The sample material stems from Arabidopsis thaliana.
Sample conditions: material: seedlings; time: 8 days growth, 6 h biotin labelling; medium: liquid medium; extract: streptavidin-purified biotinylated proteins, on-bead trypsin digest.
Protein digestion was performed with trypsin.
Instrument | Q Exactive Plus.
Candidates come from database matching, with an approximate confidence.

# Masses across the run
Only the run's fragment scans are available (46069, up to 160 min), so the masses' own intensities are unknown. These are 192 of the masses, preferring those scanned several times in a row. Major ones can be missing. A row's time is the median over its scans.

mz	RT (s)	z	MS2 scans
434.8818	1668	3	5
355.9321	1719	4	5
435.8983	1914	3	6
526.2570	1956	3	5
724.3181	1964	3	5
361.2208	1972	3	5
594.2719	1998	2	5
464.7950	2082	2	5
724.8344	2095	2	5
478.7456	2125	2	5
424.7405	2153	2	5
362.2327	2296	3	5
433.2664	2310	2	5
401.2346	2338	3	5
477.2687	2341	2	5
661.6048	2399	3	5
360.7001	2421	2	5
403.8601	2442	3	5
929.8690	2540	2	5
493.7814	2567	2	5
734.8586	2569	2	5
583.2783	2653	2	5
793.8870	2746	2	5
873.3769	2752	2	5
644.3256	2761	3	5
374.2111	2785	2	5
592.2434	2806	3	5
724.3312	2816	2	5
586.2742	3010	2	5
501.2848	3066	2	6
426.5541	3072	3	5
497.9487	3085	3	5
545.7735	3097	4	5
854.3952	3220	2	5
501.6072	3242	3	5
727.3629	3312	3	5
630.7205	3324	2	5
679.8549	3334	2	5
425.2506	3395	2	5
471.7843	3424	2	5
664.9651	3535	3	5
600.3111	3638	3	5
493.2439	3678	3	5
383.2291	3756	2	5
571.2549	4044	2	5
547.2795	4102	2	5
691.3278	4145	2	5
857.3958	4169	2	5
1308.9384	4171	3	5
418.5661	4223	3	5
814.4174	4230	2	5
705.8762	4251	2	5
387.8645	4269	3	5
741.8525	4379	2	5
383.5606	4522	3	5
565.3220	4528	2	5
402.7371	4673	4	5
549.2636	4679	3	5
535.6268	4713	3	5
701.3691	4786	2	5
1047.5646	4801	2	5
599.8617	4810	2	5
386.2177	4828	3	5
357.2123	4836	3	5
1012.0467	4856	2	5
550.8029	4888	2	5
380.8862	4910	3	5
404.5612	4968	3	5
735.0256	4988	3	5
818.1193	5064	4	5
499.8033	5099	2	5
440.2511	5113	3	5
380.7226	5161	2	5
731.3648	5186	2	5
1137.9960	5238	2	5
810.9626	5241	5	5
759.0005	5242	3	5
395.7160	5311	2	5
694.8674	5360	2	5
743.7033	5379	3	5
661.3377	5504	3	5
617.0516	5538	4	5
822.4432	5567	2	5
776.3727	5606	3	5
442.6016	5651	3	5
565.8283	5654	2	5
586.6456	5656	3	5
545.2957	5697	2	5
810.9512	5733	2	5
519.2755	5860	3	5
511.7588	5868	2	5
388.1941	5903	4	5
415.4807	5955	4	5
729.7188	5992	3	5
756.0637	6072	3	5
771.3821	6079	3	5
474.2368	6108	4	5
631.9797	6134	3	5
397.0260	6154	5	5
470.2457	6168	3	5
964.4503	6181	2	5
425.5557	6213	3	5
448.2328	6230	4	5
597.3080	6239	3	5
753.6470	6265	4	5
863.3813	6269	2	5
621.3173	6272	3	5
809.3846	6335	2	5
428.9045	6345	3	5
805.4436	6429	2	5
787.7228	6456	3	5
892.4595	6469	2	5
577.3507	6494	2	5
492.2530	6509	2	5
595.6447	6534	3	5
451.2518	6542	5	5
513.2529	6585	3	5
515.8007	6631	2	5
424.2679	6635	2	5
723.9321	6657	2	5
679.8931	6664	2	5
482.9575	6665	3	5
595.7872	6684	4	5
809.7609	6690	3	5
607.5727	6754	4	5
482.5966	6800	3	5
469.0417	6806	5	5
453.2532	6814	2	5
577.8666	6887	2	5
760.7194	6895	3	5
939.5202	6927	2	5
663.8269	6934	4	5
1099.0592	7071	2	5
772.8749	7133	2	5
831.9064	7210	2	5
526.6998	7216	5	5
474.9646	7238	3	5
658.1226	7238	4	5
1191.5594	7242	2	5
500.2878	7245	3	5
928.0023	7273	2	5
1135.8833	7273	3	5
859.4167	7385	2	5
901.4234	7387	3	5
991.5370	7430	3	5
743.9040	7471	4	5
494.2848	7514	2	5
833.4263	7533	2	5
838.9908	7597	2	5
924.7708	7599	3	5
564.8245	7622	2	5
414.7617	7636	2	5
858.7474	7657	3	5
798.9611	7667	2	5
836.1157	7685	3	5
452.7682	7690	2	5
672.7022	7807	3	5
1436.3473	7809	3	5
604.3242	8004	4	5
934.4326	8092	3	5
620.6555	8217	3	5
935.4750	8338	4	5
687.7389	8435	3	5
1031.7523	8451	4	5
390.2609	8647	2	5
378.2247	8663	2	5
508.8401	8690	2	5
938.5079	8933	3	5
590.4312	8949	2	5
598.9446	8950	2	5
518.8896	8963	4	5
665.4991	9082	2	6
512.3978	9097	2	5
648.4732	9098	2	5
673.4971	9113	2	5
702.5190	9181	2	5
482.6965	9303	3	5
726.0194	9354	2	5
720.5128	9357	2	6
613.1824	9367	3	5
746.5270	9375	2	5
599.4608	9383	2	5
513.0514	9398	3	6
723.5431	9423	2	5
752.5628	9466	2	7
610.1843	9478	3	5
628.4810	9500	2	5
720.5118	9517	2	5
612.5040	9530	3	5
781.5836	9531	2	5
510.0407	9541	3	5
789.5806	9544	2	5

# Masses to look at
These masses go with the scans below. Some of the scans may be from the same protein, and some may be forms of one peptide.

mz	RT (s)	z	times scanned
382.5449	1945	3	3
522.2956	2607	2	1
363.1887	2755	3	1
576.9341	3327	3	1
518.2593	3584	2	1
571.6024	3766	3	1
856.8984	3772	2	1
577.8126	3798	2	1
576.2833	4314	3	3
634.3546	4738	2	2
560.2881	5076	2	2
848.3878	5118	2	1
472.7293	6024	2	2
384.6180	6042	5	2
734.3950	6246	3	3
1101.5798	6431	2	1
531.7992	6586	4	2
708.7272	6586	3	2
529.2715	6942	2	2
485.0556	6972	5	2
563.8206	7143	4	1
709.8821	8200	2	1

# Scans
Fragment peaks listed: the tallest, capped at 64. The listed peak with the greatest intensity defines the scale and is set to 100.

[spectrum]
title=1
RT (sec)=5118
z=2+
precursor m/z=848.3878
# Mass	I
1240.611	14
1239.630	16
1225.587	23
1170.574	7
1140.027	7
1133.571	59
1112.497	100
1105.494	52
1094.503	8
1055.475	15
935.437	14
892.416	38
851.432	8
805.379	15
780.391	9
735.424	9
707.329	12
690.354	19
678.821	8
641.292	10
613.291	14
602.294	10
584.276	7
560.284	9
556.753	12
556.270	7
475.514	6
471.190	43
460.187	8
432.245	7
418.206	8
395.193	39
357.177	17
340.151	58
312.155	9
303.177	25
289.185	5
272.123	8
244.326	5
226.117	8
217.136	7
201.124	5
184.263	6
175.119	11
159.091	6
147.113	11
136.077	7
Annotated peaks: 175.119 = y1 +R, 303.177 = y3 +AG, 418.206 = y4 +D, 690.354 = y7 +SGK, 805.379 = y8 +D, 892.416 = y9 +S, 1055.475 = y10 +Y, 1112.497 = y11 +G, 556.753 = y11^2+, 1225.587 = y12 +I, 613.291 = y12^2+, 678.821 = y13^2+ +M, 340.151 = b3 +[Gln->pyro-Glu]-QEV, 471.190 = b4 +M, 584.276 = b5 +I, 641.292 = b6 +G, 312.155 = a3, 136.077 = imm(Y)
Peptide call: [Gln->pyro-Glu]-QEVMIGYSDSGKDAGR [secure]

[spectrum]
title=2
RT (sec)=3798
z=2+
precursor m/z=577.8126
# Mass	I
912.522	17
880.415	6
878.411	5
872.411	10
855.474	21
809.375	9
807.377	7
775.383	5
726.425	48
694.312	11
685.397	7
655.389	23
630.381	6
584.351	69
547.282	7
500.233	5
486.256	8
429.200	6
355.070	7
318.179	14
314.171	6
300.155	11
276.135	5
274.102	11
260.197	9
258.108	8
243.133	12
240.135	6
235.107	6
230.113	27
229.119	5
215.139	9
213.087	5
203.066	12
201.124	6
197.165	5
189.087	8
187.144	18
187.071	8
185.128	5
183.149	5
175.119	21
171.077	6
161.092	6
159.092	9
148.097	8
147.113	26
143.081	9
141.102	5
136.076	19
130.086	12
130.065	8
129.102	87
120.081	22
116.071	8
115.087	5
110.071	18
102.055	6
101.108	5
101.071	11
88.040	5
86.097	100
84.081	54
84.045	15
Annotated peaks: 175.119 = y1 +R, 584.351 = y6, 655.389 = y7 +A, 726.425 = y8 +A, 855.474 = y9 +E, 187.071 = b2 +AD, 300.155 = b3 +L, 429.200 = b4 +E, 500.233 = b5 +A, 240.135 = int. AAP, 314.171 = int. LEA, 84.045 = imm(E-18), 86.097 = imm(L/I), 88.040 = imm(D), 102.055 = imm(E)
Peptide call: ADLEAAPAAVAR [secure]

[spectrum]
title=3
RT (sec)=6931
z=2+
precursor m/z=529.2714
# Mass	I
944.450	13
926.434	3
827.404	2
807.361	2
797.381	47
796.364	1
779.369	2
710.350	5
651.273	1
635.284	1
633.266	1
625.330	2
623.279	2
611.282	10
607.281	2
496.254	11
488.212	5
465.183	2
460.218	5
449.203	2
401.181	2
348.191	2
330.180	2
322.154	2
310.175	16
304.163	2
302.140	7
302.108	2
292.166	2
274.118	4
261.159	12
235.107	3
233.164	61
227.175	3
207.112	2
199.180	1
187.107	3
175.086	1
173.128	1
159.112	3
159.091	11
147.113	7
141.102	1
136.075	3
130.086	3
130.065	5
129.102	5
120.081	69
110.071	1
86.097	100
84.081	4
Annotated peaks: 147.113 = y1 +K, 310.175 = y2 +Y, 496.254 = y3 +W, 611.282 = y4 +D, 710.350 = y5 +V, 797.381 = y6 +S, 944.450 = y7 +F, 261.159 = b2 +LF, 348.191 = b3 +S, 129.102 = y1-18, 130.086 = y1-17, 292.166 = y2-18, 779.369 = y6-18, 926.434 = y7-18, 330.180 = b3-18, 233.164 = a2, 159.112 = int. SV-28, 187.107 = int. SV, 207.112 = int. FS-28, 235.107 = int. FS, 401.181 = int. VDW, 449.203 = int. FSVD, 488.212 = int. SVDW, 84.081 = imm(K-17), 86.097 = imm(L/I), 120.081 = imm(F), 136.075 = imm(Y), 159.091 = imm(W)
Peptide call: LFSVDWYK [secure]

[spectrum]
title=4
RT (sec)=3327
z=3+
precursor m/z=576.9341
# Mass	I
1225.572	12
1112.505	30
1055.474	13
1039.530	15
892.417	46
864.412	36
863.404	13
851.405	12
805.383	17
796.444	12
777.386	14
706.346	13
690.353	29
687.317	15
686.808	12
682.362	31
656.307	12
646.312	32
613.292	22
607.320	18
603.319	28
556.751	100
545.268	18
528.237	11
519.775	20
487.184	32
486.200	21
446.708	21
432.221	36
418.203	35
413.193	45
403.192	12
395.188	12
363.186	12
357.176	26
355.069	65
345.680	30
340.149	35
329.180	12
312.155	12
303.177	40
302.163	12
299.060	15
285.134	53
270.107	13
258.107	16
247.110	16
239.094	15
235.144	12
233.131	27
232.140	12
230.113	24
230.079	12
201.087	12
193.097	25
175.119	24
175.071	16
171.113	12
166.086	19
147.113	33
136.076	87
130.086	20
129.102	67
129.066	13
Compared with scan 1, the neutral mass is about 33.02 Da heavier. Recurring here: that scan's y7, y8, y9, y10, y11, y11^2+, y12 and y12^2+.
Annotated peaks: 175.119 = y1 +R, 232.140 = y2 +G, 303.177 = y3 +A, 418.203 = y4 +D, 603.319 = y6 +GK, 302.163 = y6^2+, 690.353 = y7 +S, 345.680 = y7^2+, 805.383 = y8 +D, 403.192 = y8^2+, 892.417 = y9 +S, 446.708 = y9^2+, 1055.474 = y10 +Y, 528.237 = y10^2+, 1112.505 = y11 +G, 556.751 = y11^2+, 1225.572 = y12 +I, 613.292 = y12^2+, 686.808 = y13^2+ +M[Oxidation], 258.107 = b2 +QE, 357.176 = b3 +V, 340.149 = b3-17, 486.200 = b4-18, 487.184 = b4-17, 230.113 = a2, 329.180 = a3, 129.066 = int. AG, 171.113 = int. IG, 247.110 = int. VM[Oxidation], 136.076 = imm(Y)
Peptide call: QEVM[Oxidation]IGYSDSGKDAGR [secure]

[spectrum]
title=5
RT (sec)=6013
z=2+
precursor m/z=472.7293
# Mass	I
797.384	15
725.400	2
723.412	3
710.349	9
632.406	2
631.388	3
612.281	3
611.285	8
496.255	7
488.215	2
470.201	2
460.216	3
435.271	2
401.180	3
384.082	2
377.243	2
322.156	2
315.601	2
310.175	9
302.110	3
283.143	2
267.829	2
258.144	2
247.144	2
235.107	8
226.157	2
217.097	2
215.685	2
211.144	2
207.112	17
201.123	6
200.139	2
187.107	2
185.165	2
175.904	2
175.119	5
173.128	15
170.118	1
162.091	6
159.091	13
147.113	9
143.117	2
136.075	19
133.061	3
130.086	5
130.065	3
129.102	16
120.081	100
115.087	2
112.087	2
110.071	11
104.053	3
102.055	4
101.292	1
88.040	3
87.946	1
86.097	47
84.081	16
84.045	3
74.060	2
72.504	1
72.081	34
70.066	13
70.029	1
Against scan 3, the neutral mass is about 113.08 Da lighter. Recurring here: scan 3's y1, y2, y3, y4, y5 and y6. Shifted by that mass: scan 3's b3 to 235.107 (b2 here).
Annotated peaks: 147.113 = y1 +K, 310.175 = y2 +Y, 496.255 = y3 +W, 611.285 = y4 +D, 710.349 = y5 +V, 797.384 = y6 +S, 235.107 = b2 +FS, 129.102 = y1-18, 130.086 = y1-17, 217.097 = b2-18, 207.112 = a2, 187.107 = int. SV, 401.180 = int. VDW, 488.215 = int. SVDW, 72.081 = imm(V), 84.081 = imm(K-17), 88.040 = imm(D), 120.081 = imm(F), 136.075 = imm(Y), 159.091 = imm(W)
Peptide call: FSVDWYK [secure]

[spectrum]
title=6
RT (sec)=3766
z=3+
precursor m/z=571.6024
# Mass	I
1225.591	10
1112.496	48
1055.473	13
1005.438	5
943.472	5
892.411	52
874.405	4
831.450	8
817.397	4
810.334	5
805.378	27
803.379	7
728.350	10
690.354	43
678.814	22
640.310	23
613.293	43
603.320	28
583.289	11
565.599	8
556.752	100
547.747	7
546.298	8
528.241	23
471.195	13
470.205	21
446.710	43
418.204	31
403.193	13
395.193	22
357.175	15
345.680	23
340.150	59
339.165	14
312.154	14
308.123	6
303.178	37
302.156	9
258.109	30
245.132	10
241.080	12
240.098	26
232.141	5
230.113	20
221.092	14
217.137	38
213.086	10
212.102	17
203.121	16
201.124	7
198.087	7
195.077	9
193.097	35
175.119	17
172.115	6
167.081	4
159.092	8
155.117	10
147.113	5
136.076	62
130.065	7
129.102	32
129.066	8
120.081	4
Against scan 4, this peptide measures about 16.00 Da lighter. The peaks in common include that scan's y9, y9^2+, y10, y10^2+, y11, y11^2+, y12 and y12^2+. Shifted by that mass, divided by the ion's charge: scan 4's y13^2+ to 678.814.
Annotated peaks: 175.119 = y1 +R, 232.141 = y2 +G, 303.178 = y3 +A, 418.204 = y4 +D, 546.298 = y5 +K, 603.320 = y6 +G, 690.354 = y7 +S, 345.680 = y7^2+, 805.378 = y8 +D, 403.193 = y8^2+, 892.411 = y9 +S, 446.710 = y9^2+, 1055.473 = y10 +Y, 528.241 = y10^2+, 1112.496 = y11 +G, 556.752 = y11^2+, 1225.591 = y12 +I, 613.293 = y12^2+, 678.814 = y13^2+ +M, 728.350 = y14^2+ +V, 258.109 = b2 +QE, 357.175 = b3 +V, 874.405 = y9-18, 547.747 = y11-18^2+, 240.098 = b2-18, 241.080 = b2-17, 339.165 = b3-18, 340.150 = b3-17, 470.205 = b4-18, 471.195 = b4-17, 583.289 = b5-18, 640.310 = b6-18, 803.379 = b7-18, 1005.438 = b9-18, 230.113 = a2, 565.599 = prec-18^3+, 129.066 = int. AG, 193.097 = int. GY-28, 217.137 = int. MI-28, 221.092 = int. GY, 245.132 = int. MI, 308.123 = int. GYS, 136.076 = imm(Y)
Peptide call: QEVMIGYSDSGKDAGR [secure]

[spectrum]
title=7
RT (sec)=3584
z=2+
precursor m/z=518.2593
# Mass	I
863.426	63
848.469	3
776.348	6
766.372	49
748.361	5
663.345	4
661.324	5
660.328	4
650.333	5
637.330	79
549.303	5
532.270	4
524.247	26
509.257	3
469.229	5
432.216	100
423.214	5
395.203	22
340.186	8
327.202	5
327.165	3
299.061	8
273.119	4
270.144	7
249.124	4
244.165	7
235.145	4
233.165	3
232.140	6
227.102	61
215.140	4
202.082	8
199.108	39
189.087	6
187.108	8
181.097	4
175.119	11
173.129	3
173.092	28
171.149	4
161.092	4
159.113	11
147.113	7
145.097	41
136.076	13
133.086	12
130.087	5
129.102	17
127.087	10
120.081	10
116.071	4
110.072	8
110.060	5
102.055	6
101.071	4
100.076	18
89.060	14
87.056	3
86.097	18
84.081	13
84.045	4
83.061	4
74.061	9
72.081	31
Annotated peaks: 175.119 = y1 +R, 232.140 = y2 +G, 395.203 = y3 +Y, 524.247 = y4 +E, 637.330 = y5 +L, 766.372 = y6 +E, 863.426 = y7 +P, 432.216 = y7^2+, 173.092 = b2 +AT, 270.144 = b3 +P, 748.361 = y6-18, 423.214 = y7-18^2+, 145.097 = a2, 509.257 = prec-18^2+, 181.097 = int. TP-18, 199.108 = int. TP, 227.102 = int. PE, 340.186 = int. PEL, 469.229 = int. PELE, 74.061 = imm(T), 84.045 = imm(E-18), 86.097 = imm(L/I), 102.055 = imm(E), 136.076 = imm(Y)
Peptide call: ATPELEYGR [secure]

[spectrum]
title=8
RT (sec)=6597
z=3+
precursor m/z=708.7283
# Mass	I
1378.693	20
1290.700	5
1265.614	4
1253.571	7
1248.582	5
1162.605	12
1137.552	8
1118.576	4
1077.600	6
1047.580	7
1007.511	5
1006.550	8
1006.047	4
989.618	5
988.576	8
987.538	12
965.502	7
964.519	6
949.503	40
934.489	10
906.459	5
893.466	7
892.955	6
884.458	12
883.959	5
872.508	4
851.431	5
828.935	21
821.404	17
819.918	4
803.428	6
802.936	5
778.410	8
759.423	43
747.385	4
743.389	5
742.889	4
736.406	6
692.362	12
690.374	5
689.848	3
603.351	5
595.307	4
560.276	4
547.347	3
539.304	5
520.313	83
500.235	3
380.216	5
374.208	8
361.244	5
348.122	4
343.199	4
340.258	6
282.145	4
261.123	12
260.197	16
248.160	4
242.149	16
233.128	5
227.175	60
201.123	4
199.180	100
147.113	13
Annotated peaks: 147.113 = y1 +K, 260.197 = y2 +L, 520.313 = y4 +PY, 692.362 = y6 +GD, 821.404 = y7 +E, 934.489 = y8 +L, 1047.580 = y9 +L, 1162.605 = y10 +D, 1290.700 = y11 +K, 742.889 = y13^2+ +GH, 778.410 = y14^2+ +A, 828.935 = y15^2+ +T, 892.955 = y16^2+ +Q, 949.503 = y17^2+ +L, 1006.047 = y18^2+ +I, 227.175 = b2 +LI, 340.258 = b3 +L, 1077.600 = b10, 539.304 = b10^2+, 802.936 = b15^2+, 883.959 = y16-18^2+, 884.458 = y16-17^2+, 199.180 = a2, 233.128 = int. PY-28, 242.149 = int. LQ, 261.123 = int. PY, 343.199 = int. LQT, 374.208 = int. PYL, 743.389 = y13^2+ isotope, 1006.550 = y18^2+ isotope
Peptide call: LILQTAGHKDLLEGDPYLK [secure]

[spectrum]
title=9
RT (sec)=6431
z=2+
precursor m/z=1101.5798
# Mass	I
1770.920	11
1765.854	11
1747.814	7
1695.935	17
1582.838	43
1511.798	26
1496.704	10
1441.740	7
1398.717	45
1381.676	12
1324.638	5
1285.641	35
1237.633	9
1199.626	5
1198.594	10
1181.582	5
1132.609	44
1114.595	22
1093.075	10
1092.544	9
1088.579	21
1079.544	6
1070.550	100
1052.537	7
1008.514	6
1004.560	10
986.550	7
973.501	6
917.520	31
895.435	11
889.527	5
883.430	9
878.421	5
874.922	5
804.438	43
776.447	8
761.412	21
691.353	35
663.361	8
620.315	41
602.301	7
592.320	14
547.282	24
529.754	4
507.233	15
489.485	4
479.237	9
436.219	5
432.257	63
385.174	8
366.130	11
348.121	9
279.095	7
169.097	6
Annotated peaks: 432.257 = y4, 547.282 = y5 +N[Deamidated], 761.412 = y7 +TI, 973.501 = y9 +PD, 1070.550 = y10 +P, 1198.594 = y11 +Q, 1285.641 = y12 +S, 1398.717 = y13 +L, 1511.798 = y14 +I, 1582.838 = y15 +A, 1695.935 = y16 +L, 507.233 = b6, 620.315 = b7 +L, 691.353 = b8 +A, 804.438 = b9 +I, 917.520 = b10 +L, 1004.560 = b11 +S, 1132.609 = b12 +Q, 1441.740 = b15 +PPD, 1770.920 = b18 +TIN[Deamidated], 1052.537 = y10-18, 1181.582 = y11-17, 1381.676 = y13-17, 602.301 = b7-18, 986.550 = b11-18, 1114.595 = b12-18, 479.237 = a6, 592.320 = a7, 663.361 = a8, 889.527 = a10, 1093.075 = prec-17^2+
Peptide call: GGGPTHLAILSQPPDTIN[Deamidated]GSLR [secure]

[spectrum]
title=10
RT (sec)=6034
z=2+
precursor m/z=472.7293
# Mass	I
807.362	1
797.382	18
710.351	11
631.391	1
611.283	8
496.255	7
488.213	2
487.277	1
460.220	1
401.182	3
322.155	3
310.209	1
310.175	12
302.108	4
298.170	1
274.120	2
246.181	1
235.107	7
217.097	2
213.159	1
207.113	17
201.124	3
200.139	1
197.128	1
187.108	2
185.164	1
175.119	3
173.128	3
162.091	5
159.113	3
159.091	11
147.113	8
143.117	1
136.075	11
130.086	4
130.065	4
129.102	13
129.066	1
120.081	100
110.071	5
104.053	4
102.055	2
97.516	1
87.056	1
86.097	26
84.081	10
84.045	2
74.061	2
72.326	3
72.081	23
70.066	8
The same precursor as scan 5 and at about the same time. Recurring here: that scan's b2, y1, y2, y3, y4, y5 and y6.
Annotated peaks: 147.113 = y1 +K, 310.175 = y2 +Y, 496.255 = y3 +W, 611.283 = y4 +D, 710.351 = y5 +V, 797.382 = y6 +S, 235.107 = b2 +FS, 129.102 = y1-18, 130.086 = y1-17, 217.097 = b2-18, 207.113 = a2, 159.113 = int. SV-28, 187.108 = int. SV, 401.182 = int. VDW, 488.213 = int. SVDW, 72.081 = imm(V), 84.081 = imm(K-17), 120.081 = imm(F), 136.075 = imm(Y), 159.091 = imm(W)
Peptide call: FSVDWYK [secure]

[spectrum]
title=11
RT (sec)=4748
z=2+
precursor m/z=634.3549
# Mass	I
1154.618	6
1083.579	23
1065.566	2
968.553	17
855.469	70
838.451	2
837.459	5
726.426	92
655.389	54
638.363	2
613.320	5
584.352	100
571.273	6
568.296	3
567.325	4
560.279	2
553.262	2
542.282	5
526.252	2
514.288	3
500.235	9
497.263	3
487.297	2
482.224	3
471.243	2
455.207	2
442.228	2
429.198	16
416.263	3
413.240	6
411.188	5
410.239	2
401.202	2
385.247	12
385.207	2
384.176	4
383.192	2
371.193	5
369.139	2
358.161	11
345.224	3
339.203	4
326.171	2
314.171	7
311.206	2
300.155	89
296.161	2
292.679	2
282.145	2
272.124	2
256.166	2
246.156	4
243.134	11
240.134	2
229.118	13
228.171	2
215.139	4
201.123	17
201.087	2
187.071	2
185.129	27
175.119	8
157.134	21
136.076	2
Against scan 2, this peptide measures about 113.08 Da heavier. The peaks in common include scan 2's y1, y6, y7, y8 and y9. Shifted by that mass: scan 2's b2 to 300.155 (b3 here), b3 to 413.240 (b4 here), b4 to 542.282 (b5 here), b5 to 613.320 (b6 here).
Annotated peaks: 175.119 = y1 +R, 246.156 = y2 +A, 345.224 = y3 +V, 416.263 = y4 +A, 487.297 = y5 +A, 584.352 = y6 +P, 292.679 = y6^2+, 655.389 = y7 +A, 726.426 = y8 +A, 855.469 = y9 +E, 968.553 = y10 +L, 1083.579 = y11 +D, 1154.618 = y12 +A, 185.129 = b2 +LA, 300.155 = b3 +D, 413.240 = b4 +L, 542.282 = b5 +E, 613.320 = b6 +A, 567.325 = y6-17, 638.363 = y7-17, 837.459 = y9-18, 1065.566 = y11-18, 282.145 = b3-18, 157.134 = a2, 385.247 = a4, 514.288 = a5, 187.071 = int. AD, 201.087 = int. EA, 201.123 = int. DL-28, 215.139 = int. LE-28, 229.118 = int. DL, 240.134 = int. AAP, 243.134 = int. LE, 272.124 = int. EAA, 296.161 = int. LEA-18, 314.171 = int. LEA, 339.203 = int. PAAV, 358.161 = int. DLE, 385.207 = int. LEAA, 410.239 = int. PAAVA, 429.198 = int. ADLE
Peptide call: LADLEAAPAAVAR [secure]

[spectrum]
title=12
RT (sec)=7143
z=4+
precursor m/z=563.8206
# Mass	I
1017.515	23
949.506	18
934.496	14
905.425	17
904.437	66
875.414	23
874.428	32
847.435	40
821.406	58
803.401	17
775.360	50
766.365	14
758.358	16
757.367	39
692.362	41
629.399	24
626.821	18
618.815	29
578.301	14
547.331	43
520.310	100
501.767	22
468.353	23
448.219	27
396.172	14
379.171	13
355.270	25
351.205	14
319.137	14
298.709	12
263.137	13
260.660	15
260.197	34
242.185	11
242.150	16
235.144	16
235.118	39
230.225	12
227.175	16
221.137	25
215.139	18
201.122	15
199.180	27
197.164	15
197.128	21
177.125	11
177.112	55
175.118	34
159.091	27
Against scan 8, the neutral mass is about 128.09 Da heavier. Shared peaks include scan 8's y2, y4, y6, y7, y8 and y17^2+. Shifted by that mass: that scan's b2 to 355.270 (b3 here), b3 to 468.353 (b4 here).
Annotated peaks: 260.197 = y2 +LK, 520.310 = y4 +PY, 260.660 = y4^2+, 692.362 = y6 +GD, 821.406 = y7 +E, 934.496 = y8 +L, 949.506 = y17^2+, 242.185 = b2 +KL, 355.270 = b3 +I, 468.353 = b4 +L, 298.709 = b5^2+ +Q, 803.401 = y7-18
Peptide call: KLILQTAGHKDLLEGDPYLK [probable]

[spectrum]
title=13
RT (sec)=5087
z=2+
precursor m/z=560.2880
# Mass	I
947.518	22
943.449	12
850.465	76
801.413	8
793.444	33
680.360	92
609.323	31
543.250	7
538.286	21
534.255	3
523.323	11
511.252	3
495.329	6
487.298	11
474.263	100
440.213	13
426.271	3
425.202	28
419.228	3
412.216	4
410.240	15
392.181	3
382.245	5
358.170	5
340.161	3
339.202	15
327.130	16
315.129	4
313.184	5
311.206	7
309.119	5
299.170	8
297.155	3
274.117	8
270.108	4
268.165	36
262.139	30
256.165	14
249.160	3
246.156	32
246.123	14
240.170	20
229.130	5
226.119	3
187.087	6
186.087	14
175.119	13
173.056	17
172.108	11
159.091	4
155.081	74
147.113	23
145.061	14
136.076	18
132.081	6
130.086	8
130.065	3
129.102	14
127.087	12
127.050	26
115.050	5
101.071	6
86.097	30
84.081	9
Annotated peaks: 147.113 = y1 +K, 262.139 = y2 +D, 425.202 = y3 +Y, 538.286 = y4 +L, 609.323 = y5 +A, 680.360 = y6 +A, 793.444 = y7 +I, 850.465 = y8 +G, 947.518 = y9 +P, 474.263 = y9^2+, 173.056 = b2 +GD, 270.108 = b3 +P, 327.130 = b4 +G, 440.213 = b5 +I, 511.252 = b6 +A, 129.102 = y1-18, 130.086 = y1-17, 309.119 = b4-18, 145.061 = a2, 412.216 = a5, 127.087 = int. PG-28, 155.081 = int. PG, 256.165 = int. IAA, 268.165 = int. PGI, 313.184 = int. GIAA, 339.202 = int. PGIA, 392.181 = int. LYD, 410.240 = int. PGIAA, 419.228 = int. AALY, 523.323 = int. PGIAAL, 84.081 = imm(K-17), 86.097 = imm(L/I), 136.076 = imm(Y)
Peptide call: GDPGIAALYDK [secure]

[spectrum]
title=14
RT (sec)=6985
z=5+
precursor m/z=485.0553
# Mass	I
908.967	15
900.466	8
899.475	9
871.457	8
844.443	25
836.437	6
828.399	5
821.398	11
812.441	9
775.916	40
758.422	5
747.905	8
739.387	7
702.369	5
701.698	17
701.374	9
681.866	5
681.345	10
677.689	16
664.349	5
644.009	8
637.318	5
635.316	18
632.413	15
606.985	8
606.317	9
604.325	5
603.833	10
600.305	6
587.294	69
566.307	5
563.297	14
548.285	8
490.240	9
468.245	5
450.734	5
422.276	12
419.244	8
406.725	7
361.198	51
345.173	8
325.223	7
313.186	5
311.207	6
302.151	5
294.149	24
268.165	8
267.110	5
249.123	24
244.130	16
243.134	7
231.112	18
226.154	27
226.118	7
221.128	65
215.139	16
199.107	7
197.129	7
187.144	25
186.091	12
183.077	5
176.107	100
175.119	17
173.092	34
Annotated peaks: 175.119 = y1 +R, 361.198 = y2 +W, 490.240 = y3 +E, 587.294 = y4 +P, 294.149 = y4^2+, 812.441 = y6 +PK, 406.725 = y6^2+, 899.475 = y7 +S, 603.833 = y10^2+ +PPI, 775.916 = y13^2+ +GMR, 844.443 = y14^2+ +H, 563.297 = y14^3+, 908.967 = y15^2+ +E, 606.317 = y15^3+, 644.009 = y16^3+ +L, 677.689 = y17^3+ +T, 701.374 = y18^3+ +A, 249.123 = b2 +FT, 231.112 = b2-18, 302.151 = b3-18, 221.128 = a2, 173.092 = int. TA, 187.144 = int. TL-28, 197.129 = int. TL-18, 215.139 = int. TL, 226.118 = int. TAA-18, 226.154 = int. PK, 243.134 = int. LE, 244.130 = int. TAA, 267.110 = int. EH, 313.186 = int. SPK, 345.173 = int. GMR
Peptide call: FTAATLEHGMRPPISPKPEWR [secure]

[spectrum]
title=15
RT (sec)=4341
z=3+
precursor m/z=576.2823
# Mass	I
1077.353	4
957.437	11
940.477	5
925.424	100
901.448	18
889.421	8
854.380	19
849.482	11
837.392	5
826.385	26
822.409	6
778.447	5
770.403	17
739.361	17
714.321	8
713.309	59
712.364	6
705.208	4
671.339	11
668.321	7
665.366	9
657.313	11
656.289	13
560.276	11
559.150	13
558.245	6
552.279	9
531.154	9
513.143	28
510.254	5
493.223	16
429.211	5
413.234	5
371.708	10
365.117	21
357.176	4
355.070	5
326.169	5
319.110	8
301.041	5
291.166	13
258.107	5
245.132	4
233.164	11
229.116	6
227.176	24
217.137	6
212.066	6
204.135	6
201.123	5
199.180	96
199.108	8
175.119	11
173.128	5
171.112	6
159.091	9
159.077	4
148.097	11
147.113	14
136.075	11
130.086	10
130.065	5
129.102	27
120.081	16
Annotated peaks: 147.113 = y1 +K, 204.135 = y2 +G, 291.166 = y3 +S, 493.223 = y5 +SD, 656.289 = y6 +Y, 713.309 = y7 +G, 826.385 = y8 +I, 957.437 = y9 +M, 657.313 = y12^2+ +QEV, 229.116 = b2 +IN[Deamidated], 671.339 = b6, 770.403 = b7 +V, 901.448 = b8 +M, 129.102 = y1-18, 130.086 = y1-17, 199.108 = b4-17^2+, 201.123 = a2, 357.176 = int. QEV, 429.211 = int. N[Deamidated]GKQ, 136.075 = imm(Y)
Peptide call: IN[Deamidated]GKQEVMIGYSDSGK [probable]

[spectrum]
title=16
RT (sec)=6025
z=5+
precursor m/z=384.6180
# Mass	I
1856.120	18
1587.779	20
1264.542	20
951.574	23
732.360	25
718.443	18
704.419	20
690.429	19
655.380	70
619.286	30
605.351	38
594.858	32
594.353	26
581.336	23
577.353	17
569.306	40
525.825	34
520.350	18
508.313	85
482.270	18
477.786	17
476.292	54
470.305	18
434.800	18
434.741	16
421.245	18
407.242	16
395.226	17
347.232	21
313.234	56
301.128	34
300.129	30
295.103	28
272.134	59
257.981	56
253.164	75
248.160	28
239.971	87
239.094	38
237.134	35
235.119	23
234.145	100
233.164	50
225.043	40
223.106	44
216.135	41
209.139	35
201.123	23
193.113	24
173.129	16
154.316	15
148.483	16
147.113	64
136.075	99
Annotated peaks: 147.113 = y1 +K, 234.145 = y2 +S, 347.232 = y3 +I, 581.336 = y5 +PH, 951.574 = y8 +TLR, 476.292 = y8^2+, 525.825 = y9^2+ +V, 594.353 = y10^2+ +H, 193.113 = b3^2+ +IRD, 482.270 = b4 +P, 569.306 = b5 +S, 732.360 = b6 +Y, 216.135 = y2-18, 253.164 = b2-17, 136.075 = imm(Y), 594.858 = y10^2+ isotope
Peptide call: IRDPSYHVTLRPHISK [secure]

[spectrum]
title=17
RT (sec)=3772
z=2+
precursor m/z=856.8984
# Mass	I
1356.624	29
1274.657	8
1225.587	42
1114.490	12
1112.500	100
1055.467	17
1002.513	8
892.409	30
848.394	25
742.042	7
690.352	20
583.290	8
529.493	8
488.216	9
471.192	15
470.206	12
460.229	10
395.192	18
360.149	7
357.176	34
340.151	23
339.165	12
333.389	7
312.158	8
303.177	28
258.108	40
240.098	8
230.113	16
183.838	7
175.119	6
The same neutral mass as scan 6, at another charge and at about the same time. Recurring here: scan 6's b3, y1, y3, y7, y9, y10, y11 and y12.
Annotated peaks: 175.119 = y1 +R, 303.177 = y3 +AG, 690.352 = y7, 892.409 = y9 +SD, 1055.467 = y10 +Y, 1112.500 = y11 +G, 1225.587 = y12 +I, 1356.624 = y13 +M, 258.108 = b2 +QE, 357.176 = b3 +V, 488.216 = b4 +M, 240.098 = b2-18, 339.165 = b3-18, 340.151 = b3-17, 470.206 = b4-18, 471.192 = b4-17, 583.290 = b5-18, 230.113 = a2, 848.394 = prec-17^2+
Peptide call: QEVMIGYSDSGKDAGR [secure]

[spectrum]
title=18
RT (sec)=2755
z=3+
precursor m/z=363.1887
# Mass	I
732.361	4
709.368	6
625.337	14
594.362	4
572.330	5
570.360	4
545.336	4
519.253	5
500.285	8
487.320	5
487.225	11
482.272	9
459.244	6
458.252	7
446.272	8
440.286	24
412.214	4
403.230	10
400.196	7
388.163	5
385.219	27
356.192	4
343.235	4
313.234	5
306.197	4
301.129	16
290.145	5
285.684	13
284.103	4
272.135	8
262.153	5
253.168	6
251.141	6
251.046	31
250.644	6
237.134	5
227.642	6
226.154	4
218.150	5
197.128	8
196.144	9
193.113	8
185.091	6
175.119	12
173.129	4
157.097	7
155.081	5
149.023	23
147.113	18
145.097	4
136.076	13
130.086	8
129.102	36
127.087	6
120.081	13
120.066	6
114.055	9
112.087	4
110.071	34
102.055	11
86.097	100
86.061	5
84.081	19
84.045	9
Relative to scan 16, the neutral mass is about 831.51 Da lighter. The peaks in common include scan 16's b3^2+, b4 and b6. Moved by the same mass: scan 16's y8 to 120.066 (y1 here).
Annotated peaks: 120.066 = y1 +T, 356.192 = y3 +HV, 519.253 = y4 +Y, 385.219 = b3 +IRD, 193.113 = b3^2+, 482.272 = b4 +P, 732.361 = b6 +SY, 102.055 = y1-18, 253.168 = b2-17, 127.087 = b2-17^2+, 388.163 = int. SYH, 400.196 = int. YHV, 487.225 = int. SYHV, 86.097 = imm(L/I), 110.071 = imm(H), 112.087 = imm(R-17), 136.076 = imm(Y)
Peptide call: IRDPSYHVT [probable]

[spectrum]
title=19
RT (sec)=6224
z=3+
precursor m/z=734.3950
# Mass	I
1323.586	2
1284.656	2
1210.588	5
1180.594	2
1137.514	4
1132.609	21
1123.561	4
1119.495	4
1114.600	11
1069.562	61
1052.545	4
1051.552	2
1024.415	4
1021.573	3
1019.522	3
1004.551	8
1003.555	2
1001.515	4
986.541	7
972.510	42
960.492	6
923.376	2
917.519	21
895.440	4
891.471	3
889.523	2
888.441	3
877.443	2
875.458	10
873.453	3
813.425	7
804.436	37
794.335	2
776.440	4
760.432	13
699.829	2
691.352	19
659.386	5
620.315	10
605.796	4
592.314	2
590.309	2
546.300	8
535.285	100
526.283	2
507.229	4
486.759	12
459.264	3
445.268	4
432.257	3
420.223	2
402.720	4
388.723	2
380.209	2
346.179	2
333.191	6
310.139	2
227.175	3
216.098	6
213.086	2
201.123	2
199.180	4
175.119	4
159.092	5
Compared with scan 9, this peptide measures about 0.98 Da lighter. Recurring here: scan 9's b6, b7, b8, b9, b10, b11, b12 and y4. Shifted by that mass: that scan's y5 to 546.300, y7 to 760.432, y9 to 972.510, y10 to 1069.562, y12 to 1284.656.
Annotated peaks: 175.119 = y1 +R, 432.257 = y4 +GSL, 546.300 = y5 +N, 659.386 = y6 +I, 760.432 = y7 +T, 875.458 = y8 +D, 972.510 = y9 +P, 486.759 = y9^2+, 1069.562 = y10 +P, 535.285 = y10^2+, 1284.656 = y12 +SQ, 507.229 = b6, 620.315 = b7 +L, 691.352 = b8 +A, 346.179 = b8^2+, 804.436 = b9 +I, 402.720 = b9^2+, 917.519 = b10 +L, 459.264 = b10^2+, 1004.551 = b11 +S, 1132.609 = b12 +Q, 1051.552 = y10-18, 1052.545 = y10-17, 526.283 = y10-18^2+, 1180.594 = y11-17, 590.309 = y11-18^2+, 986.541 = b11-18, 1114.600 = b12-18, 776.440 = a9, 889.523 = a10, 199.180 = int. IL-28, 201.123 = int. LS, 213.086 = int. PD, 216.098 = int. SQ, 227.175 = int. IL, 310.139 = int. PPD
Peptide call: GGGPTHLAILSQPPDTINGSLR [secure]
Further peaks fit a co-eluting peptide: AGMSYFHETIWK, 2+, precursor 735.35. Ions: 333.191 = y2, 813.425 = y6, 923.376 = b8, 960.492 = y7, 1024.415 = b9, 1123.561 = y8, 1210.588 = y9, 1323.586 = b11

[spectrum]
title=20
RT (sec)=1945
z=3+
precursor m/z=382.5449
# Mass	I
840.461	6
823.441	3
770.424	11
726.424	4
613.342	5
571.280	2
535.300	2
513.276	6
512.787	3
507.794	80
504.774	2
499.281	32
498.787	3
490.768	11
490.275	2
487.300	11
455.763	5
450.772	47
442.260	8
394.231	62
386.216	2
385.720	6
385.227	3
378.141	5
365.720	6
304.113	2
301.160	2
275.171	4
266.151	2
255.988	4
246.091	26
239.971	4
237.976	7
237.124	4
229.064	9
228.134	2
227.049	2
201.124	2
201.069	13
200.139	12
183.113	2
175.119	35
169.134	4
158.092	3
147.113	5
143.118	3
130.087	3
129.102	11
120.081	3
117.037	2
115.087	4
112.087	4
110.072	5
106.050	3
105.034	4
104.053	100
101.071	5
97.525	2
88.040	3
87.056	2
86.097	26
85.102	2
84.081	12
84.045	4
Annotated peaks: 175.119 = y1 +R, 487.300 = y4 +PSK, 365.720 = y6^2+ +SR, 394.231 = y7^2+ +G, 450.772 = y8^2+ +I, 507.794 = y9^2+ +N, 246.091 = b2 +MN, 158.092 = y1-17, 770.424 = y7-17, 385.227 = y7-18^2+, 385.720 = y7-17^2+, 442.260 = y8-17^2+, 498.787 = y9-18^2+, 499.281 = y9-17^2+, 229.064 = b2-17, 200.139 = int. NI-28, 228.134 = int. NI, 301.160 = int. GSR, 84.081 = imm(K-17), 86.097 = imm(L/I), 87.056 = imm(N), 104.053 = imm(M), 112.087 = imm(R-17)
Peptide call: MNIGSRPSKR [secure]

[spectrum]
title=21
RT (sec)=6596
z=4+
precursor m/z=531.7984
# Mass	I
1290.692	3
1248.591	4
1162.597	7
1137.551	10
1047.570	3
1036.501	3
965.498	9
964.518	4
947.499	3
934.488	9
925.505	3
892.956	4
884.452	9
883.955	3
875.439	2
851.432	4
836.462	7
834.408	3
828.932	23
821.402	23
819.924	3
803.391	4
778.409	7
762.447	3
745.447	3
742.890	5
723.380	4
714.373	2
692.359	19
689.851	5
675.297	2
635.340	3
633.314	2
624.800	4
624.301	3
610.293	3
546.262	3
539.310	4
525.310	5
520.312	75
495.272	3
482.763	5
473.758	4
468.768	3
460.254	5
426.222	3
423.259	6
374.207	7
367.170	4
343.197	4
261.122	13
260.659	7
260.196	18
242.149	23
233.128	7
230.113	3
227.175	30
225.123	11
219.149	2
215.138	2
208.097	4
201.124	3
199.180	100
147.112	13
Same neutral mass as scan 8, in a different charge state and at about the same time. The peaks in common include scan 8's y8, y9, y10, y11, y13^2+, y14^2+, y15^2+ and y16^2+.
Annotated peaks: 147.112 = y1 +K, 260.196 = y2 +L, 423.259 = y3 +Y, 520.312 = y4 +P, 260.659 = y4^2+, 635.340 = y5 +D, 692.359 = y6 +G, 821.402 = y7 +E, 934.488 = y8 +L, 1047.570 = y9 +L, 1162.597 = y10 +D, 1290.692 = y11 +K, 714.373 = y12^2+ +H, 742.890 = y13^2+ +G, 778.409 = y14^2+ +A, 828.932 = y15^2+ +T, 892.956 = y16^2+ +Q, 227.175 = b2 +LI, 539.310 = b10^2+, 803.391 = y7-18, 819.924 = y15-18^2+, 883.955 = y16-18^2+, 884.452 = y16-17^2+, 199.180 = a2, 230.113 = int. QT, 233.128 = int. PY-28, 242.149 = int. LQ, 261.122 = int. PY, 343.197 = int. LQT, 367.170 = int. TAGH, 374.207 = int. PYL
Peptide call: LILQTAGHKDLLEGDPYLK [secure]

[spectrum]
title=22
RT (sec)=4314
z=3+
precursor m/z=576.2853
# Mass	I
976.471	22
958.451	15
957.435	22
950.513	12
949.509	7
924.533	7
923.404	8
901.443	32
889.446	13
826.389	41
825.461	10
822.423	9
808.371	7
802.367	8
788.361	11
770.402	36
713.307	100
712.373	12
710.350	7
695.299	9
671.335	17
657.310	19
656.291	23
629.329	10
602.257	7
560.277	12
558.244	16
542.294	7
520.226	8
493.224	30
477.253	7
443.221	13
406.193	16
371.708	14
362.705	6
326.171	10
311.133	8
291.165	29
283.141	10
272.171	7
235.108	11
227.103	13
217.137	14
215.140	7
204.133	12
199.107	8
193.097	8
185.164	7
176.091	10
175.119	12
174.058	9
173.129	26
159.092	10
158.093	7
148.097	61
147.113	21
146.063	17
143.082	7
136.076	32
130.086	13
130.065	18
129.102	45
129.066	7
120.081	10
The same precursor as scan 15 and at about the same time. Shared peaks include scan 15's y2, y3, y5, y6, y7, y8, y9 and y12^2+.
Annotated peaks: 147.113 = y1 +K, 204.133 = y2 +G, 291.165 = y3 +S, 406.193 = y4 +D, 493.224 = y5 +S, 656.291 = y6 +Y, 713.307 = y7 +G, 826.389 = y8 +I, 957.435 = y9 +M, 657.310 = y12^2+ +QEV, 542.294 = b5, 671.335 = b6 +E, 770.402 = b7 +V, 901.443 = b8 +M, 129.102 = y1-18, 130.086 = y1-17, 695.299 = y7-18, 808.371 = y8-18, 199.107 = b4-17^2+, 443.221 = int. GKQE, 136.076 = imm(Y)
Peptide call: IN[Deamidated]GKQEVMIGYSDSGK [probable]

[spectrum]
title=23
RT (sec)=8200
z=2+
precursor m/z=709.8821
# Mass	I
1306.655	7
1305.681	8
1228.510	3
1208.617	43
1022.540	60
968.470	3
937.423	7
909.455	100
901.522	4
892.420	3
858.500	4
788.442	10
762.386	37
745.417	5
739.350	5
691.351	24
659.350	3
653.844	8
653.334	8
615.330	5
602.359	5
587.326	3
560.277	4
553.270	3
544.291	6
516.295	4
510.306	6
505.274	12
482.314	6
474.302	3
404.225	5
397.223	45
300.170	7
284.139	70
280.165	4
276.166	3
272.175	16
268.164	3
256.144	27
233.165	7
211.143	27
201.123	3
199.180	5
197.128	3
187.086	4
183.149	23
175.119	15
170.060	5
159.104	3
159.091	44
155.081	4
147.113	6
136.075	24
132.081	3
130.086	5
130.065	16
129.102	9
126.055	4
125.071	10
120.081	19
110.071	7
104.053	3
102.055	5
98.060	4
Annotated peaks: 175.119 = y1 +R, 276.166 = y2 +T, 404.225 = y3 +Q, 505.274 = y4 +T, 691.351 = y5 +W, 762.386 = y6 +A, 909.455 = y7 +F, 1022.540 = y8 +I, 1208.617 = y9 +W, 1305.681 = y10 +P, 653.334 = y10^2+, 211.143 = b2 +IP, 397.223 = b3 +W, 510.306 = b4 +I, 183.149 = a2, 482.314 = a4, 256.144 = int. PW-28, 272.175 = int. WI-28, 284.139 = int. PW, 300.170 = int. WI, 544.291 = int. PWIF, 615.330 = int. PWIFA, 120.081 = imm(F), 159.091 = imm(W)
Peptide call: IPWIFAWTQTR [secure]

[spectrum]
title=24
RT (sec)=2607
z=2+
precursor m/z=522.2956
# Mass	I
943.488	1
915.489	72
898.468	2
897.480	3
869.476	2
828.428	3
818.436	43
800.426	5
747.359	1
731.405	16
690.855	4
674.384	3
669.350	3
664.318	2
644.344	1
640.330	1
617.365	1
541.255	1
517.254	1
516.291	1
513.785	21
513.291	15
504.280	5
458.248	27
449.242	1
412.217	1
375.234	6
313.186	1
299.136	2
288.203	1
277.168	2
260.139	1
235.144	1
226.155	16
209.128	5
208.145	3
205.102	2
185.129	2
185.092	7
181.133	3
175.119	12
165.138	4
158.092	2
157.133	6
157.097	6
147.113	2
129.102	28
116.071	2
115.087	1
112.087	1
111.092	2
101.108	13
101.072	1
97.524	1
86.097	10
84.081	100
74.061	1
Annotated peaks: 175.119 = y1 +R, 288.203 = y2 +L, 375.234 = y3 +S, 504.280 = y4 +E, 617.365 = y5 +I, 674.384 = y6 +G, 731.405 = y7 +G, 818.436 = y8 +S, 915.489 = y9 +P, 458.248 = y9^2+, 226.155 = b2 +KP, 313.186 = b3 +S, 669.350 = b7, 869.476 = b9 +SL, 158.092 = y1-17, 800.426 = y8-18, 897.480 = y9-18, 898.468 = y9-17, 449.242 = y9-18^2+, 208.145 = b2-18, 209.128 = b2-17, 101.108 = a1, 513.291 = prec-18^2+, 513.785 = prec-17^2+, 157.097 = int. PS-28, 185.092 = int. PS, 299.136 = int. PSGG, 412.217 = int. PSGGI, 84.081 = imm(K-17), 86.097 = imm(L/I), 112.087 = imm(R-17)
Peptide call: KPSGGIESLR [secure]

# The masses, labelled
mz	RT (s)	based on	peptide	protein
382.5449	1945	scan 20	MNIGSRPSKR	PPC1 (or a close relative)
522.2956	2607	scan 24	KPSGGIESLR	PPC1 (or a close relative)
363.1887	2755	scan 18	IRDPSYHVT	PPC1
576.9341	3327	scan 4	QEVM[Oxidation]IGYSDSGKDAGR	PPC1 (or a close relative)
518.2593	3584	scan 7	ATPELEYGR	PPC1 (or a close relative)
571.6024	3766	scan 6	QEVMIGYSDSGKDAGR	PPC1 (or a close relative)
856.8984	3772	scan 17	QEVMIGYSDSGKDAGR	PPC1 (or a close relative)
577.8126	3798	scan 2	ADLEAAPAAVAR	PPC1 (or a close relative)
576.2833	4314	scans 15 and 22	IN[Deamidated]GKQEVMIGYSDSGK	PPC1 (or a close relative)
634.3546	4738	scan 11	LADLEAAPAAVAR	PPC1 (or a close relative)
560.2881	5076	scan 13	GDPGIAALYDK	PPC1 (or a close relative)
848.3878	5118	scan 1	[Gln->pyro-Glu]-QEVMIGYSDSGKDAGR	PPC1 (or a close relative)
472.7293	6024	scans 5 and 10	FSVDWYK	PPC1
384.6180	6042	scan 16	IRDPSYHVTLRPHISK	PPC1
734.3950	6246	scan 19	GGGPTHLAILSQPPDTINGSLR	PPC1
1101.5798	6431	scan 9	GGGPTHLAILSQPPDTIN[Deamidated]GSLR	PPC1
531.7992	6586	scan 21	LILQTAGHKDLLEGDPYLK	PPC1
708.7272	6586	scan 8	LILQTAGHKDLLEGDPYLK	PPC1
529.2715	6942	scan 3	LFSVDWYK	PPC1
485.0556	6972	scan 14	FTAATLEHGMRPPISPKPEWR	PPC1
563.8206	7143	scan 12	KLILQTAGHKDLLEGDPYLK	PPC1
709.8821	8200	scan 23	IPWIFAWTQTR	PPC1 (or a close relative)

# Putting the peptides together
- Scans 1, 2, 3, 4, 5, 6, 7, 8, 9, 10, 11, 12, 13, 14, 15, 16, 17, 18, 19, 20, 21, 22, 23 and 24: 17 peptides of Phosphoenolpyruvate carboxylase 1 (PPC1, Q9MAH0). These scans cover residues 564-584, 587-606, 644-665, 690-710, 741-769, 771-781, 832-842, 865-884 and 908-923 of its 967 residues. 9 of the peptides could also come from a close relative.